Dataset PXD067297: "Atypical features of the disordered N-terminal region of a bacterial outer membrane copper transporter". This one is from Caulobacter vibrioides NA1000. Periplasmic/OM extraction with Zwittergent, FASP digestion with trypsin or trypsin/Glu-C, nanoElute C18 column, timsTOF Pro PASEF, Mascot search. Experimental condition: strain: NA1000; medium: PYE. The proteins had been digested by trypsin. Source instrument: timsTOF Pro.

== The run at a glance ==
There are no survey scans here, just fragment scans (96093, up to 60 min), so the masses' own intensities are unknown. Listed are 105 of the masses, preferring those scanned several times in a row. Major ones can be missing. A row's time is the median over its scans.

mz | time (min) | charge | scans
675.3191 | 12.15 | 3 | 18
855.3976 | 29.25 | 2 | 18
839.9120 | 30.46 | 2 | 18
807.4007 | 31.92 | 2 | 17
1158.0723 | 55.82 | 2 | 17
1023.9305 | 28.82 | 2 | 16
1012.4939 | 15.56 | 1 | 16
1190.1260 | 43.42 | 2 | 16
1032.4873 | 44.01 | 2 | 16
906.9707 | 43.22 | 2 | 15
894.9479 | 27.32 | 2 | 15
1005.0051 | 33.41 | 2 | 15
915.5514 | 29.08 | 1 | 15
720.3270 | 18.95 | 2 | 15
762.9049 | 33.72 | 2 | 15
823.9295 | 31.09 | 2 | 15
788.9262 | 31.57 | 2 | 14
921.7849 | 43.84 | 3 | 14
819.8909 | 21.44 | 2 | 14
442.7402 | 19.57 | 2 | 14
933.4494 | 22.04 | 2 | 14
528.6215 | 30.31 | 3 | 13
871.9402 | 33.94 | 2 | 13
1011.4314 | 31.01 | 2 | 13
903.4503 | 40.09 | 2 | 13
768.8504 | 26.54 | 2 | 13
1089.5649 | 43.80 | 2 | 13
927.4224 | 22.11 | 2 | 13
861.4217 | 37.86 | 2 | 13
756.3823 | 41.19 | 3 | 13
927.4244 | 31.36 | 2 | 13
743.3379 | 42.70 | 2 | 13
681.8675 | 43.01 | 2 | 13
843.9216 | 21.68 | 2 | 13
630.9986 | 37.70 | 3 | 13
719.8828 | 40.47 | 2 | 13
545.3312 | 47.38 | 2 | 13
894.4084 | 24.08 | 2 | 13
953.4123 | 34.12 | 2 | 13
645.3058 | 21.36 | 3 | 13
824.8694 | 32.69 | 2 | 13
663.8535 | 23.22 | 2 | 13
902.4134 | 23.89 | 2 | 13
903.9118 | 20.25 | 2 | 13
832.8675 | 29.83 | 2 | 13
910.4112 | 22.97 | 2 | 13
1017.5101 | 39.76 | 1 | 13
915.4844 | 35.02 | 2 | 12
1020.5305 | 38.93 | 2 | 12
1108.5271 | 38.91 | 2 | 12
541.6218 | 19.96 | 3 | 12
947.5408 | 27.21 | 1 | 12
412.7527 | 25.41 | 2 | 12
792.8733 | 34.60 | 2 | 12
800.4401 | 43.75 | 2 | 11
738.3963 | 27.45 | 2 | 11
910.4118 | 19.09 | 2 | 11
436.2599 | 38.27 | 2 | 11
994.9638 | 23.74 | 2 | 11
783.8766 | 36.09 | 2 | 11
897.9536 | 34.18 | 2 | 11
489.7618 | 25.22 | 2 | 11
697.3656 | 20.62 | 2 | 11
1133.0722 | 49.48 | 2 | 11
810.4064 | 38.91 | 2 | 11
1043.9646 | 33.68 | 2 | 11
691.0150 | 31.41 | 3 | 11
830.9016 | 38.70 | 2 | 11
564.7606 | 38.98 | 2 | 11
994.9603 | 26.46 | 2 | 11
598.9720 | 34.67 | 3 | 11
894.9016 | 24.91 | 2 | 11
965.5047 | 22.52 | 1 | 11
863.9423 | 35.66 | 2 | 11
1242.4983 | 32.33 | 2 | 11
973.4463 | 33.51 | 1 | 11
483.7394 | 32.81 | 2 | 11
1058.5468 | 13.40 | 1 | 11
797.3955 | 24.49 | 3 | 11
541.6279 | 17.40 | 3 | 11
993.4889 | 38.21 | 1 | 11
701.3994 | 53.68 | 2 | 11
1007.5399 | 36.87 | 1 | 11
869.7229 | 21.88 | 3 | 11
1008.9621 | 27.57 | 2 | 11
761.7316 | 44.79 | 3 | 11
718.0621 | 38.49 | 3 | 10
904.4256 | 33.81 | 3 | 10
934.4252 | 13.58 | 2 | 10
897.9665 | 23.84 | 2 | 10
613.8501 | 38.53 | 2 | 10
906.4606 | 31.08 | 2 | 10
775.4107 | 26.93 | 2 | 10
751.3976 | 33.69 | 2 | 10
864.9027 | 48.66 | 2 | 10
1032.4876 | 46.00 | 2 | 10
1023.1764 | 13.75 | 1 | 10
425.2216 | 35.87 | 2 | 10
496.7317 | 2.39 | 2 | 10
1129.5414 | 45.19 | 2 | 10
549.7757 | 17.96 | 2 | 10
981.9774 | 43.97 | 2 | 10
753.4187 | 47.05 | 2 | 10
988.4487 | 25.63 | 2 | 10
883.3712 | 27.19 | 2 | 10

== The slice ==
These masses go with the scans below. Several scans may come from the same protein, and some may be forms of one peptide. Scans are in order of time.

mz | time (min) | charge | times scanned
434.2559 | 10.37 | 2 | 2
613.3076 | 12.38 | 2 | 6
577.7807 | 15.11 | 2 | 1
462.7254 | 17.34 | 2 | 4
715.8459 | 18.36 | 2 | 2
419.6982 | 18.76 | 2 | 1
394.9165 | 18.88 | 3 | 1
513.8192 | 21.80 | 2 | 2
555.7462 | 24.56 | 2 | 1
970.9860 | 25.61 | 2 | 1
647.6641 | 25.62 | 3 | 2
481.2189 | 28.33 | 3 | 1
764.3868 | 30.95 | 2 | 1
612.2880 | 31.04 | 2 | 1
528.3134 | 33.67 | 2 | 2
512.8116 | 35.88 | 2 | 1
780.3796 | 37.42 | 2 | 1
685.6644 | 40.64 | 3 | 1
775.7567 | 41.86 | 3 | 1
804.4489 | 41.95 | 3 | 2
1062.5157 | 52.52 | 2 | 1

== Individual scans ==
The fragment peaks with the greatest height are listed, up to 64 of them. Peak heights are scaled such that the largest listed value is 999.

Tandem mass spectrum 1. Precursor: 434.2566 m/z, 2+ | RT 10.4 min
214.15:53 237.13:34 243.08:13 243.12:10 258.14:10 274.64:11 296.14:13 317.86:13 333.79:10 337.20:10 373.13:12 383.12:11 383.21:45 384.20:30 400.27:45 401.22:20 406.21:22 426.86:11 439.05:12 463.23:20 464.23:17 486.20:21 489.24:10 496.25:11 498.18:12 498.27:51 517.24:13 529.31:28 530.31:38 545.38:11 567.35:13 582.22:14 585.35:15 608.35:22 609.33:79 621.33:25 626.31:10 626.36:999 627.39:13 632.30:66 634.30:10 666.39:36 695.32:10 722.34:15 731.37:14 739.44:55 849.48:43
Candidate: QIPERPK (98%)
Source protein: Methionine synthase (CCNA_02222, A0A0H3CBH9)
Explained peaks:
- a2, 214.15
- PER internal, 383.21
- y3, 400.27
- y4, 529.31
- y5-H2O, 608.35
- y5-NH3, 609.33
- y5, 626.36
- y6, 739.44

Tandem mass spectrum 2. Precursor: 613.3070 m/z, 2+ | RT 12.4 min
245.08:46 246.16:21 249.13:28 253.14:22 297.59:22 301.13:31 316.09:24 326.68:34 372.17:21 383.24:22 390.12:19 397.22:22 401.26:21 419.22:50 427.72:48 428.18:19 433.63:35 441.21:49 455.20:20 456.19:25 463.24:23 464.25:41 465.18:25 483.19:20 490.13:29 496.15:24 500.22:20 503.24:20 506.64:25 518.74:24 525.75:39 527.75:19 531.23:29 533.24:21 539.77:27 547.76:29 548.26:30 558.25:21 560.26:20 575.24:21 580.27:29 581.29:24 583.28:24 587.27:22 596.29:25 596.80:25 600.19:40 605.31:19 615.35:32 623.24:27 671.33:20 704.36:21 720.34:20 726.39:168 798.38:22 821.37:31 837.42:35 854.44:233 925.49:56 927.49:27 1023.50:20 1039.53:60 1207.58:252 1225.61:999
Candidate: WNAQNPDRPK (90%)
Source protein: Methionine synthase (CCNA_02222, A0A0H3CBH9)
Explained peaks:
- b2, 301.13
- b3, 372.17
- y3-NH3, 383.24
- y7-NH3^2+, 419.22
- y7^2+, 427.72
- y8^2+, 463.24
- b4-NH3, 483.19
- b4, 500.22
- y6, 726.39
- y7-NH3, 837.42
- y7, 854.44
- y8, 925.49
- y9, 1039.53
- prec, 1225.61

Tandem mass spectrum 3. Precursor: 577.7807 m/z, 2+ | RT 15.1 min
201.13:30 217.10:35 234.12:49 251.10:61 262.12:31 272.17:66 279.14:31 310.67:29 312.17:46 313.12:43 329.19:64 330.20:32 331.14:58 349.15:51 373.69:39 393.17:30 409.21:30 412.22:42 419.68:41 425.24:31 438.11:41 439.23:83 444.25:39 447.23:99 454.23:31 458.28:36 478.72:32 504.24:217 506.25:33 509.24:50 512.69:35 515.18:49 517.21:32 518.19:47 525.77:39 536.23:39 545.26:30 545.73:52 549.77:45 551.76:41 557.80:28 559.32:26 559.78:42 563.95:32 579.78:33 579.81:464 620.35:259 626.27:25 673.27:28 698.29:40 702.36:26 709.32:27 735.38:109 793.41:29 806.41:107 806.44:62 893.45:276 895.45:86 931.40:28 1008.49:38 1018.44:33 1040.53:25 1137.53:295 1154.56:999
Candidate: FNSADYKGPR (99%)
Source protein: Two-component receiver protein CleD (cleD, A0A0H3CCM2)
Explained peaks:
- a2, 234.12
- b2, 262.12
- y2, 272.17
- y5^2+, 310.67
- y3-NH3, 312.17
- y3, 329.19
- b3-H2O, 331.14
- b3, 349.15
- y8^2+, 447.23
- y9^2+, 504.24
- b5-H2O, 517.21
- b5-NH3, 518.19
- y5, 620.35
- b6, 698.29
- y6, 735.38
- y7, 806.41
- y8, 893.45

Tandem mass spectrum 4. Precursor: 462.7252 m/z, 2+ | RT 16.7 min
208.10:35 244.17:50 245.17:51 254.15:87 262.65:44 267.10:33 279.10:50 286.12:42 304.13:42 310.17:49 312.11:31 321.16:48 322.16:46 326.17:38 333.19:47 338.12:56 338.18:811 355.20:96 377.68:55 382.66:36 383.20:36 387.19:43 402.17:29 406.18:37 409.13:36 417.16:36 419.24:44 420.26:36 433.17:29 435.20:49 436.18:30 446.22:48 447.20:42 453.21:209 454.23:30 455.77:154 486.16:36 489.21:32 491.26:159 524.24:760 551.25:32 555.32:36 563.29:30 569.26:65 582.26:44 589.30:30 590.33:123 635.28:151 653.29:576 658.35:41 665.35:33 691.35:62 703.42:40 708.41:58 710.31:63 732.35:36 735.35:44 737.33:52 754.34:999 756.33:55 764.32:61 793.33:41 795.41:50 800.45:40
Candidate: GLTEADYR (99%)
Source protein: Methionine synthase (CCNA_02222, A0A0H3CBH9)
Explained peaks:
- a3, 244.17
- b3-H2O, 254.15
- DY internal, 279.10
- y2-NH3, 321.16
- y2, 338.18
- y6^2+, 377.68
- b4-H2O, 383.20
- TEAD internal, 417.16
- y3-H2O, 435.20
- y3-NH3, 436.18
- y3, 453.21
- b5-H2O, 454.23
- y4, 524.24
- b6-H2O, 569.26
- y5-H2O, 635.28
- y5, 653.29
- y6, 754.34

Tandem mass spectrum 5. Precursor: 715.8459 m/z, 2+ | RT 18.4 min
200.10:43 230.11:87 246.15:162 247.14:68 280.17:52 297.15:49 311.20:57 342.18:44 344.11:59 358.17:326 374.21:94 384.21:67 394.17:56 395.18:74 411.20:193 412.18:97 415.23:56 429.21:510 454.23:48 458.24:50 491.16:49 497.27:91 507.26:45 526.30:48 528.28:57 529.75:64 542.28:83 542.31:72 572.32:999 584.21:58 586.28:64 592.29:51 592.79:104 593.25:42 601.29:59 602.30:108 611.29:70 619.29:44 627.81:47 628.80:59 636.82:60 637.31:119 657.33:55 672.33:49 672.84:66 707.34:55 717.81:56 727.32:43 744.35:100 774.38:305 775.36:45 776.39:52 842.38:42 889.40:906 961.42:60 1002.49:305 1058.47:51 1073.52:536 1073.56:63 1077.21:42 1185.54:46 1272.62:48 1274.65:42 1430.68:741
Candidate: SAAQALDSDPTQAR (99%)
Source protein: Two-component receiver protein CleD (cleD, A0A0H3CCM2)
Explained peaks:
- b3, 230.11
- y2, 246.15
- AAQA internal, 342.18
- b4, 358.17
- y3, 374.21
- b5-H2O, 411.20
- b5-NH3, 412.18
- b5, 429.21
- y4-NH3, 458.24
- y5, 572.32
- y11-H2O^2+, 592.29
- y11-NH3^2+, 592.79
- y11^2+, 601.29
- y12-H2O^2+, 627.81
- y12^2+, 636.82
- b7, 657.33
- y13^2+, 672.33
- y13^2+ 13C, 672.84
- prec-NH3^2+, 707.34
- b8-NH3, 727.32
- b8, 744.35
- y7, 774.38
- y8, 889.40
- y9, 1002.49
- y10, 1073.52
- b12, 1185.54
- y12, 1272.62
- prec, 1430.68

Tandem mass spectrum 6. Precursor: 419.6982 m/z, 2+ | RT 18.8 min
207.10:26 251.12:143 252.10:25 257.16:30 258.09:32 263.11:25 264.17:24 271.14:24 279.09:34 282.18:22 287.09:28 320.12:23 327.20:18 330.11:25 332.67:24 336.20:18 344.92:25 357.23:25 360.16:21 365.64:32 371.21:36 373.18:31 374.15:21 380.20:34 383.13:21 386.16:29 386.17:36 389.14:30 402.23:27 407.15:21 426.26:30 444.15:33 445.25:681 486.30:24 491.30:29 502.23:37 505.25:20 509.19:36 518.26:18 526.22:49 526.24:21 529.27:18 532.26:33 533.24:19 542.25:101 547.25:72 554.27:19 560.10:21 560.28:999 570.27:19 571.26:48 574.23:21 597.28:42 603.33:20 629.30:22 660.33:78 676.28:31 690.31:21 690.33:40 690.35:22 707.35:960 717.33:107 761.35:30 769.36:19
Candidate: MFDGNVR (85%)
Source protein: a variant or close relative of Two-component receiver protein CleD (cleD, A0A0H3CCM2)
Explained peaks:
- a2, 251.12
- y2-NH3, 257.16
- GNV internal, 271.14
- FDG internal, 320.12
- y3-NH3, 371.21
- y4, 445.25
- y5, 560.28
- y6-NH3, 690.33
- y6, 707.35

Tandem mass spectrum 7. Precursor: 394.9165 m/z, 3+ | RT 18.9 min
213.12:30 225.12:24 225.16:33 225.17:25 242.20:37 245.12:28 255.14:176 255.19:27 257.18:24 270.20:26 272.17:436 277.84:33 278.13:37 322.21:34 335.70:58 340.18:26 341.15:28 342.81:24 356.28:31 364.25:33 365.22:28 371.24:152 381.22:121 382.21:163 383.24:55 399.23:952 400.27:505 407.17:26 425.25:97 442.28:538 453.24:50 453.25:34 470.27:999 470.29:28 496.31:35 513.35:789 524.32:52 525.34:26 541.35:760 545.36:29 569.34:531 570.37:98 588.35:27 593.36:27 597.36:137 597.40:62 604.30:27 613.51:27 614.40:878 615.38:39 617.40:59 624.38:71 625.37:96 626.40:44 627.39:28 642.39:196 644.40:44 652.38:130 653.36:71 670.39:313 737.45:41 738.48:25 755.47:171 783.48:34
Candidate: RLEAVTLKPR (99%)
Source protein: Two-component receiver protein CleD (cleD, A0A0H3CCM2)
Explained peaks:
- a2, 242.20
- y2-NH3, 255.14
- y4^2+, 257.18
- b2, 270.20
- y2, 272.17
- b6^2+, 335.70
- a3, 371.24
- b3-H2O, 381.22
- b3-NH3, 382.21
- y3-NH3, 383.24
- b3, 399.23
- y3, 400.27
- a4, 442.28
- b4-NH3, 453.24
- b4, 470.27
- y4-NH3, 496.31
- y4, 513.35
- a5, 541.35
- b5, 569.34
- y5-NH3, 597.36
- y5, 614.40
- a6, 642.39
- b6-H2O, 652.38
- b6-NH3, 653.36
- b6, 670.39
- a7, 755.47
- b7, 783.48

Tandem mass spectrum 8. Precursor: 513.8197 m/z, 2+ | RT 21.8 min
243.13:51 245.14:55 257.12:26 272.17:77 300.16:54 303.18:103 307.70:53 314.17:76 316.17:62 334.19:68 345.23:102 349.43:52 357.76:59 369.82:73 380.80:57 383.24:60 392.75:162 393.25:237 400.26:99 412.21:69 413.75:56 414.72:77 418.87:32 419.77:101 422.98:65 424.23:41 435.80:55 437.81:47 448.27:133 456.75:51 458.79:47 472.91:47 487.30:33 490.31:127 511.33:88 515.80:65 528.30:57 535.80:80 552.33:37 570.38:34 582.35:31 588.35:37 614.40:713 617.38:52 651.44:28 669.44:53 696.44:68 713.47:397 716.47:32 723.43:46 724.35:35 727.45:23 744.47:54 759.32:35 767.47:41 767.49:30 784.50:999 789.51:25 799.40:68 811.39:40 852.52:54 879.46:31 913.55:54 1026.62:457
Relative to scan 7, this peptide measures about 156.10 Da lighter. The peaks in common include that scan's y2, y3 and y5. Shifted by that mass: scan 7's b3 to 243.13 (b2 here), b4 to 314.17 (b3 here).
Candidate: LEAVTLKPR (99%)
Source protein: Two-component receiver protein CleD (cleD, A0A0H3CCM2)
Explained peaks:
- b2, 243.13
- y2, 272.17
- EAV internal, 300.16
- y5^2+, 307.70
- b3, 314.17
- y3-NH3, 383.24
- y7^2+, 392.75
- y3, 400.26
- y8-H2O^2+, 448.27
- y5, 614.40
- y6-NH3, 696.44
- y6, 713.47
- y7-NH3, 767.47
- y7, 784.50
- b8, 852.52
- y8, 913.55
- prec, 1026.62

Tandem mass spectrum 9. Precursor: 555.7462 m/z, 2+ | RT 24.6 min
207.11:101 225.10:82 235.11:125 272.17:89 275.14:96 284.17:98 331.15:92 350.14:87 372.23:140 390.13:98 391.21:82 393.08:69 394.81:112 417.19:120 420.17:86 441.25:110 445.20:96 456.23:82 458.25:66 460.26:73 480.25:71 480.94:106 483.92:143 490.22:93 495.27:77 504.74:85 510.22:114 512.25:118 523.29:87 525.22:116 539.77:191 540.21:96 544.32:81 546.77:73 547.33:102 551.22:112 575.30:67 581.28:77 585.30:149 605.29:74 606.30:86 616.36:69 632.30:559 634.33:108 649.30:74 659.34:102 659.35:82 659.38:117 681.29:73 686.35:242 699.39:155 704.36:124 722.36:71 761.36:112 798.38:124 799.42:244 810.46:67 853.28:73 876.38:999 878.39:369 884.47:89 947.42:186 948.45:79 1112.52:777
Candidate: YADEGDWVR (99%)
Source protein: RND family efflux transporter, MFP subunit (CCNA_03300, A0A0H3CC02)
Explained peaks:
- a2, 207.11
- b2, 235.11
- b3, 350.14
- y3, 460.26
- y4, 575.30
- y5, 632.30
- y6, 761.36
- y7, 876.38
- y8, 947.42

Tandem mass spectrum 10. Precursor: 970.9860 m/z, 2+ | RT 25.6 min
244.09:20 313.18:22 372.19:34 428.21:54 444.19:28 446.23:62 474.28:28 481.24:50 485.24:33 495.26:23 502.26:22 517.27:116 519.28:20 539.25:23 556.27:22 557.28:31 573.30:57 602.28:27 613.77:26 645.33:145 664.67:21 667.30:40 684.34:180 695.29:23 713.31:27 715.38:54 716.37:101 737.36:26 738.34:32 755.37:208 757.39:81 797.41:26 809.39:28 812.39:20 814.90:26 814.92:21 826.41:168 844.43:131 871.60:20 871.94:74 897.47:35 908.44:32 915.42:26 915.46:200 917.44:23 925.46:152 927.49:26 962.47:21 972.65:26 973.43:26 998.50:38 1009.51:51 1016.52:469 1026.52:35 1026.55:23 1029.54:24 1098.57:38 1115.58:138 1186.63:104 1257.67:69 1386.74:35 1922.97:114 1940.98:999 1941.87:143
Candidate: AQIDQQAAVTAQAQAEAAR (90%)
Source protein: RND family efflux transporter, MFP subunit (CCNA_03300, A0A0H3CC02)
Explained peaks:
- DQ internal, 244.09
- b3, 313.18
- TAQA internal, 372.19
- b4, 428.21
- y4, 446.23
- y5, 517.27
- b5-NH3, 539.25
- b5, 556.27
- y6, 645.33
- b6-NH3, 667.30
- b6, 684.34
- y7, 716.37
- b7-H2O, 737.36
- b7-NH3, 738.34
- b7, 755.37
- y15^2+, 757.39
- b8-NH3, 809.39
- y16^2+, 814.90
- b8, 826.41
- y8, 844.43
- y9-H2O, 897.47
- b9-NH3, 908.44
- y9, 915.46
- b9, 925.46
- prec-NH3^2+, 962.47
- y10-H2O, 998.50
- b10-NH3, 1009.51
- y10, 1016.52
- b10, 1026.52
- y11-NH3, 1098.57
- y11, 1115.58
- y12, 1186.63
- y13, 1257.67
- prec, 1940.98

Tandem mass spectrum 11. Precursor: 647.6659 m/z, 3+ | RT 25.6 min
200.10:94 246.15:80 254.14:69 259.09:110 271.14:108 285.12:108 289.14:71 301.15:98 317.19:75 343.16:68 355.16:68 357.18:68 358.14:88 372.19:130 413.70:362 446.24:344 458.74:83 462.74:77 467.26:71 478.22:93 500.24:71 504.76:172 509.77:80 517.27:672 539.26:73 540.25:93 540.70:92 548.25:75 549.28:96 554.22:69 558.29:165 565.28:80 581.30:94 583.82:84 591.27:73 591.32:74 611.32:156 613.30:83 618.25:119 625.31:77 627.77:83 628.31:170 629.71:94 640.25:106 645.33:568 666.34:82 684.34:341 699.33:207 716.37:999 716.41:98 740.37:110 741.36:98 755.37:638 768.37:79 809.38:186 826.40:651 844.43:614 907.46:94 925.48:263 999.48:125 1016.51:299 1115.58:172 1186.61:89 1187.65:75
Same neutral mass as scan 10, at another charge and at about the same time. The peaks in common include that scan's y4, y5, y6, y7, y8, y10, y11 and y12.
Candidate: AQIDQQAAVTAQAQAEAAR (99%)
Source protein: RND family efflux transporter, MFP subunit (CCNA_03300, A0A0H3CC02)
Explained peaks:
- b2, 200.10
- y2, 246.15
- QAA internal, 271.14
- TAQ internal, 301.15
- y3, 317.19
- AEAA internal, 343.16
- QID internal, 357.18
- TAQA internal, 372.19
- y8-H2O^2+, 413.70
- y4, 446.24
- y5-NH3, 500.24
- y5, 517.27
- y11-H2O^2+, 549.28
- y11^2+, 558.29
- y6-NH3, 628.31
- y6, 645.33
- b6, 684.34
- y7-NH3, 699.33
- y7, 716.37
- b7, 755.37
- b8-NH3, 809.38
- b8, 826.40
- y8, 844.43
- b9-H2O, 907.46
- b9, 925.48
- y10-NH3, 999.48
- y10, 1016.51
- y11, 1115.58
- y12, 1186.61

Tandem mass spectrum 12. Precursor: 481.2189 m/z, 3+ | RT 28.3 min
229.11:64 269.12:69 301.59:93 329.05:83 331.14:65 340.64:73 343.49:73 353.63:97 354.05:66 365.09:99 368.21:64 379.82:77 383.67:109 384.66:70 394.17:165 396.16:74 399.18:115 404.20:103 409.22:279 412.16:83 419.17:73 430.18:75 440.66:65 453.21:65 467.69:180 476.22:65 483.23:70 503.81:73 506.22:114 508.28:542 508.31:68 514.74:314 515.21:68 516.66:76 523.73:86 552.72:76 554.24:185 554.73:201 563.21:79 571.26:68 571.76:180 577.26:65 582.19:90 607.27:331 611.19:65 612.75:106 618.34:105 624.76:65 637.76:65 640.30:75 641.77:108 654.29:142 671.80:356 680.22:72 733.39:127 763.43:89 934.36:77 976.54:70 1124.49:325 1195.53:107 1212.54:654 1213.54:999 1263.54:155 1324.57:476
Candidate: IDALMGFMGSEDR (80%)
Source protein: Two-component receiver protein CleD (cleD, A0A0H3CCM2), if the peptide is right
Explained peaks:
- y4, 506.22
- y9^2+, 515.21
- y10^2+, 571.76
- y11^2+, 607.27
- y10-H2O, 1124.49
- y11-H2O, 1195.53
- y11, 1213.54

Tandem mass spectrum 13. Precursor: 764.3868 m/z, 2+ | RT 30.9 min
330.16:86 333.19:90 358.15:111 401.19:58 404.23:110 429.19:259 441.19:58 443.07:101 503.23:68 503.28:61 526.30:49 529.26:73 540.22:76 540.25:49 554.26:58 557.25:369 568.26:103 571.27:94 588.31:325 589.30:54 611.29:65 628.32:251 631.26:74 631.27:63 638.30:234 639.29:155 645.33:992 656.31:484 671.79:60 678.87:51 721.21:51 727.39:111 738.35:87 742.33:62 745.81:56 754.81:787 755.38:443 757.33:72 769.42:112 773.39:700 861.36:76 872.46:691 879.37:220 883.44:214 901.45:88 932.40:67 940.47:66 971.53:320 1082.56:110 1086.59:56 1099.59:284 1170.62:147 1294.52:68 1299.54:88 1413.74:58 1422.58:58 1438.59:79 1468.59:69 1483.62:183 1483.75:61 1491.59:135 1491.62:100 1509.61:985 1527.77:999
Candidate: GGGWAQVVQGPSAGTR (99%)
Source protein: RND family efflux transporter, MFP subunit (CCNA_03300, A0A0H3CC02)
Explained peaks:
- a4, 330.16
- y3, 333.19
- b4, 358.15
- a5, 401.19
- y4, 404.23
- b5, 429.19
- b6-NH3, 540.22
- b6, 557.25
- y6, 588.31
- a7, 628.32
- b7-H2O, 638.30
- b7-NH3, 639.29
- y7, 645.33
- b7, 656.31
- y13^2+, 678.87
- a8, 727.39
- b8-NH3, 738.35
- b8, 755.38
- y8, 773.39
- y9, 872.46
- b9, 883.44
- b10, 940.47
- y10, 971.53
- y11-NH3, 1082.56
- y11, 1099.59
- y12, 1170.62
- y14, 1413.74
- prec, 1527.77

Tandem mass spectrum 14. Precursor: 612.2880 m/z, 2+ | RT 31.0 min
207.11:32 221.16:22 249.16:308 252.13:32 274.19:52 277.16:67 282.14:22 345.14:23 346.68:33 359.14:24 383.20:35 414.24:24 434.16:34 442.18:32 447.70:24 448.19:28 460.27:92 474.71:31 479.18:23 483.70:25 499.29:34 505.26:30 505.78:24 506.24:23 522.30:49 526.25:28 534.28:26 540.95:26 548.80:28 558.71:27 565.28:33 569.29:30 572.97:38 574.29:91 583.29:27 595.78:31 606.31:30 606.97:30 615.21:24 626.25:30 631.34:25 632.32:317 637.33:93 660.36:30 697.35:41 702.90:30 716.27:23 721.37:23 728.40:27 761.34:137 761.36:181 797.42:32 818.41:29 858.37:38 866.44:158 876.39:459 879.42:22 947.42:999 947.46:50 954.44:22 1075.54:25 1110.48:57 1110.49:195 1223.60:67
Relative to scan 9, the neutral mass is about 113.08 Da heavier. Recurring here: that scan's y3, y5, y6, y7 and y8.
Candidate: LYADEGDWVR (99%)
Source protein: RND family efflux transporter, MFP subunit (CCNA_03300, A0A0H3CC02)
Explained peaks:
- a2, 249.16
- y2, 274.19
- b2, 277.16
- y3, 460.27
- YADE internal, 479.18
- y5, 632.32
- y6, 761.36
- y7-H2O, 858.37
- y7, 876.39
- y8, 947.42
- y9, 1110.48

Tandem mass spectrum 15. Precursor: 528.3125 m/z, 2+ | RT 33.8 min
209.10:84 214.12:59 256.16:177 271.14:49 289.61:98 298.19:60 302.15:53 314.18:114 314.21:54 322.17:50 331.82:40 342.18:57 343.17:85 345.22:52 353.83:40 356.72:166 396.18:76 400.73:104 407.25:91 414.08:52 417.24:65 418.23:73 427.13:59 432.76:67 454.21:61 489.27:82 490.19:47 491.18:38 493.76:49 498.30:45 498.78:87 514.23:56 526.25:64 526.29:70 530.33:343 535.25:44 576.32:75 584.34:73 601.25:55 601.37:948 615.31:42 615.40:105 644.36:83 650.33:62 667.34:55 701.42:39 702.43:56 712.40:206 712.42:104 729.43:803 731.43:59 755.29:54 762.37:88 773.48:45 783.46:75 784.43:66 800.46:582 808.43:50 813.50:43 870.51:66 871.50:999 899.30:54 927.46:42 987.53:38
Candidate: ALAAQALELR (99%)
Source protein: Two-component receiver protein CleD (cleD, A0A0H3CCM2)
Explained peaks:
- b3, 256.16
- AAQ internal, 271.14
- y7^2+, 400.73
- y3, 417.24
- a6, 498.30
- b6, 526.29
- y4, 530.33
- y5-NH3, 584.34
- y5, 601.37
- y6-NH3, 712.40
- y6, 729.43
- y7, 800.46
- y8, 871.50

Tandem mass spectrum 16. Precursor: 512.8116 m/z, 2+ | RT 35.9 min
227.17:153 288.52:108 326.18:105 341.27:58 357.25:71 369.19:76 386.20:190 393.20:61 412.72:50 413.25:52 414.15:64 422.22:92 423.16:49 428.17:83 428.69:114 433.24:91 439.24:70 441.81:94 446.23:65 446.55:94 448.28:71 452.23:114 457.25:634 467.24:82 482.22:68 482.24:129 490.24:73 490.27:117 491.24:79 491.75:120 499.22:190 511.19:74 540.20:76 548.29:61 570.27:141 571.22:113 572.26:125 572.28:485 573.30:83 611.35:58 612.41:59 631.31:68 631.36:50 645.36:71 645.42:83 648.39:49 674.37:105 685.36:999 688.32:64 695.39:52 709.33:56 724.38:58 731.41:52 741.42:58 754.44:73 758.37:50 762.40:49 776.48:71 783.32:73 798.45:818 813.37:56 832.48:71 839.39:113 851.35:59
Candidate: ILILDAPGGR (90%)
Source protein: Aspartyl protease (CCNA_03098, A0A0H3CDY0)
Explained peaks:
- b2, 227.17
- y4-NH3, 369.19
- y5, 457.25
- y6, 572.28
- y7, 685.36
- y8, 798.45

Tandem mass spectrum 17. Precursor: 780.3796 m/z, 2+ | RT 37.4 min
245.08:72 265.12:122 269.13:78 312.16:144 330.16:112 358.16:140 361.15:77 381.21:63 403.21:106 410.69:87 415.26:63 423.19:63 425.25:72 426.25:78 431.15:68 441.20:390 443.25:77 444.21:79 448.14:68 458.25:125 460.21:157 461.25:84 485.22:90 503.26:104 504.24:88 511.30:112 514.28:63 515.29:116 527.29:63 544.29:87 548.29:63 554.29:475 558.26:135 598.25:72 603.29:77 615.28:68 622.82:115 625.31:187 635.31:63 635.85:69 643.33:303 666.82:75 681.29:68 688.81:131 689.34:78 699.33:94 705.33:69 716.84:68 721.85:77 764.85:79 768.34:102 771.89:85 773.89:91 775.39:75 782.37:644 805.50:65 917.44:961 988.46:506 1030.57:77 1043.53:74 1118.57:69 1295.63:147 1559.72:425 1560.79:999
Candidate: EDLTIAPMGGTAPMR (99%)
Source protein: Aspartyl protease (CCNA_03098, A0A0H3CDY0)
Explained peaks:
- b2, 245.08
- a3, 330.16
- b3, 358.16
- y3, 403.21
- y8^2+, 410.69
- b4-H2O, 441.20
- DLTI internal, 443.25
- b5-H2O, 554.29
- y5-NH3, 558.26
- b6-H2O, 625.31
- b6, 643.33
- y7, 689.34
- y9, 917.44
- y10, 988.46

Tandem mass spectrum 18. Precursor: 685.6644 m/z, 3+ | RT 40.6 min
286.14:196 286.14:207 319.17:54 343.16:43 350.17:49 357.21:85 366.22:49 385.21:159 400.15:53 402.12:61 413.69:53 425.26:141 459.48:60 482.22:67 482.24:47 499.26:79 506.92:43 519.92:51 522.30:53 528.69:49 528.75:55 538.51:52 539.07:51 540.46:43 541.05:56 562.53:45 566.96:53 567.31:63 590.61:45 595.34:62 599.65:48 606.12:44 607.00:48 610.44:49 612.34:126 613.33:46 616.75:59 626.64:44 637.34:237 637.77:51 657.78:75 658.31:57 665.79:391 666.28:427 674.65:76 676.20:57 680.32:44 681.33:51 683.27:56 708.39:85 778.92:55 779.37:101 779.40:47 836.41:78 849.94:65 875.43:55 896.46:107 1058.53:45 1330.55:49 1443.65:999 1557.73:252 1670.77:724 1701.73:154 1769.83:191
Candidate: DGLVNILGGC[+57.0215]C[+57.0215]GTTPDHIR (99%)
Source protein: Methionine synthase (CCNA_02222, A0A0H3CBH9)
Explained peaks:
- b3, 286.14
- y5^2+, 319.17
- b4, 385.21
- y3, 425.26
- b5-NH3, 482.22
- b5, 499.26
- y9^2+, 528.75
- b6, 612.34
- y5, 637.34
- y12^2+, 665.79
- y12^2+ 13C, 666.28
- b7-NH3, 708.39
- y8, 896.46
- y12, 1330.55
- y13, 1443.65
- y15, 1670.77
- y16, 1769.83

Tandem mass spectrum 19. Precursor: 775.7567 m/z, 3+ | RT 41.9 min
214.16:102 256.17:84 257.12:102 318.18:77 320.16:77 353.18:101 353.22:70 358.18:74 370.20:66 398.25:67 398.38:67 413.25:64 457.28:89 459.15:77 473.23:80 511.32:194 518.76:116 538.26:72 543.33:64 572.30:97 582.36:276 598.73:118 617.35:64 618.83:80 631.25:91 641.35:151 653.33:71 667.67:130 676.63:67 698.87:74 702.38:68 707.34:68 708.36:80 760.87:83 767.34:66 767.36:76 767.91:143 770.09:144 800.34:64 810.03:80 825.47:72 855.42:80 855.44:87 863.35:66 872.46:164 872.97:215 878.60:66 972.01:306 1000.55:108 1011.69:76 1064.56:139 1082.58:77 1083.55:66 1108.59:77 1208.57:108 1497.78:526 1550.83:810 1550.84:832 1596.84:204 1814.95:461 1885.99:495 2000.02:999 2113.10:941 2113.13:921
Candidate: IVLGGAAFVTDGDVIRPAQQAAR (90%)
Source protein: RND family efflux transporter, MFP subunit (CCNA_03300, A0A0H3CC02)
Explained peaks:
- QQ internal, 257.12
- AFV internal, 318.18
- b6, 511.32
- b7, 582.36
- y12^2+, 641.35
- y13^2+, 698.87
- prec-NH3^3+, 770.09
- y16^2+, 872.46
- y16^2+ 13C, 872.97
- y19^2+, 972.01
- y14, 1497.78
- y15, 1596.84
- y17, 1814.95
- y18, 1885.99
- y20, 2000.02
- y21, 2113.10

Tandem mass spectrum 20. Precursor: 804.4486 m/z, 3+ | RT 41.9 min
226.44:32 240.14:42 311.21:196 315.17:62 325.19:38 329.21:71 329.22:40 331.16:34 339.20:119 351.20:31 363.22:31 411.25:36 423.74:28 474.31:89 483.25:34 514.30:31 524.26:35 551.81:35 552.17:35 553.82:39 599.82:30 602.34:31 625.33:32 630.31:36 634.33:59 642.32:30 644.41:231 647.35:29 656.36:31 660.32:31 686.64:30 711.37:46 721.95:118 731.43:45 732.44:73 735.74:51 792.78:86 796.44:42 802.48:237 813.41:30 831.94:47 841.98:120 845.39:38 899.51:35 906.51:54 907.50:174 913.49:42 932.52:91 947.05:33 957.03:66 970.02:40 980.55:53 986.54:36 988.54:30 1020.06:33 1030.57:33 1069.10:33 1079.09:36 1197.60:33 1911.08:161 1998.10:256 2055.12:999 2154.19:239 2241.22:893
Candidate: AVSVGSVETRPLGGGIEASGLLVSR (99%)
Source protein: RND family efflux transporter, MFP subunit (CCNA_03300, A0A0H3CC02)
Explained peaks:
- b3-H2O, 240.14
- PLGG internal, 325.19
- b4-H2O, 339.20
- y4, 474.31
- y10-NH3^2+, 514.30
- y13-NH3^2+, 599.82
- y6, 644.41
- b14-NH3^2+, 647.35
- y14-NH3^2+, 656.36
- b8-H2O, 711.37
- y7, 731.43
- b17-H2O^2+, 796.44
- y8, 802.48
- b18-H2O^2+, 831.94
- y17^2+, 841.98
- y18^2+, 906.51
- y19-H2O^2+, 947.05
- b10, 986.54
- y22-NH3^2+, 1069.10
- y19, 1911.08
- y20, 1998.10
- y21, 2055.12
- y22, 2154.19
- y23, 2241.22

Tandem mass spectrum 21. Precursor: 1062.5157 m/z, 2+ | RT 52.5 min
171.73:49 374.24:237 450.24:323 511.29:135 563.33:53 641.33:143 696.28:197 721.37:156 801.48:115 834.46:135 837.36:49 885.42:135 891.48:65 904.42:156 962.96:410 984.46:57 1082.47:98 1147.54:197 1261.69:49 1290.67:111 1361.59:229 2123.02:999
Candidate: EAPVIMC[+57.0215]TSEATAEAIFGAR (90%)
Source protein: Two-component receiver protein CleD (cleD, A0A0H3CCM2)
Explained peaks:
- y4, 450.24
- y5, 563.33
- b6, 641.33
- y8, 834.46
- b13, 1361.59

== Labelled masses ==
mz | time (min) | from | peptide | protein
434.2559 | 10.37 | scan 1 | QIPERPK | Methionine synthase (A0A0H3CBH9)
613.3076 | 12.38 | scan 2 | WNAQNPDRPK | Methionine synthase (A0A0H3CBH9)
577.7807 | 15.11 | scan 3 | FNSADYKGPR | cleD
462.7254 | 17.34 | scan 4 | GLTEADYR | Methionine synthase (A0A0H3CBH9)
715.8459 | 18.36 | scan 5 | SAAQALDSDPTQAR | cleD
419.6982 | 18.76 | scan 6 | MFDGNVR | a variant or close relative of cleD
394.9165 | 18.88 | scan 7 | RLEAVTLKPR | cleD
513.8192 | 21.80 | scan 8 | LEAVTLKPR | cleD
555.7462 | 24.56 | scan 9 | YADEGDWVR | RND family efflux transporter, MFP subunit (A0A0H3CC02)
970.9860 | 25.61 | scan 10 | AQIDQQAAVTAQAQAEAAR | RND family efflux transporter, MFP subunit (A0A0H3CC02)
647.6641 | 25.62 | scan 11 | AQIDQQAAVTAQAQAEAAR | RND family efflux transporter, MFP subunit (A0A0H3CC02)
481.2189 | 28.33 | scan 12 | IDALMGFMGSEDR (uncertain) | cleD, if the peptide is right
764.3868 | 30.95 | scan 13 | GGGWAQVVQGPSAGTR | RND family efflux transporter, MFP subunit (A0A0H3CC02)
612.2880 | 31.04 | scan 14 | LYADEGDWVR | RND family efflux transporter, MFP subunit (A0A0H3CC02)
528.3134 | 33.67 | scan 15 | ALAAQALELR | cleD
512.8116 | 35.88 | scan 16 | ILILDAPGGR | Aspartyl protease (A0A0H3CDY0)
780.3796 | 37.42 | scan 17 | EDLTIAPMGGTAPMR | Aspartyl protease (A0A0H3CDY0)
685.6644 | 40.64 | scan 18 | DGLVNILGGC[+57.0215]C[+57.0215]GTTPDHIR | Methionine synthase (A0A0H3CBH9)
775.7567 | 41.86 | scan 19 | IVLGGAAFVTDGDVIRPAQQAAR | RND family efflux transporter, MFP subunit (A0A0H3CC02)
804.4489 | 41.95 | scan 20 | AVSVGSVETRPLGGGIEASGLLVSR | RND family efflux transporter, MFP subunit (A0A0H3CC02)
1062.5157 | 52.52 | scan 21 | EAPVIMC[+57.0215]TSEATAEAIFGAR | cleD

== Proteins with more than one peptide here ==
- Scans 1, 2, 4 and 18: 4 peptides of Methionine synthase (CCNA_02222, A0A0H3CBH9). These scans cover residues 37-44, 125-134, 308-326 and 339-345 of its 358 residues.
- Scans 3, 5, 6, 7, 8, 15 and 21: 7 peptides of Two-component receiver protein CleD (cleD, A0A0H3CCM2) or of its close relatives. Scan 12 may belong here too.
- Scans 9, 10, 11, 13, 14, 19 and 20: 6 peptides of RND family efflux transporter, MFP subunit (CCNA_03300, A0A0H3CC02). These scans cover residues 58-82, 99-108, 123-141 and 331-369 of its 369 residues.
- Scans 16 and 17: 2 peptides of Aspartyl protease (CCNA_03098, A0A0H3CDY0). These scans cover residues 29-43 and 300-309 of its 316 residues.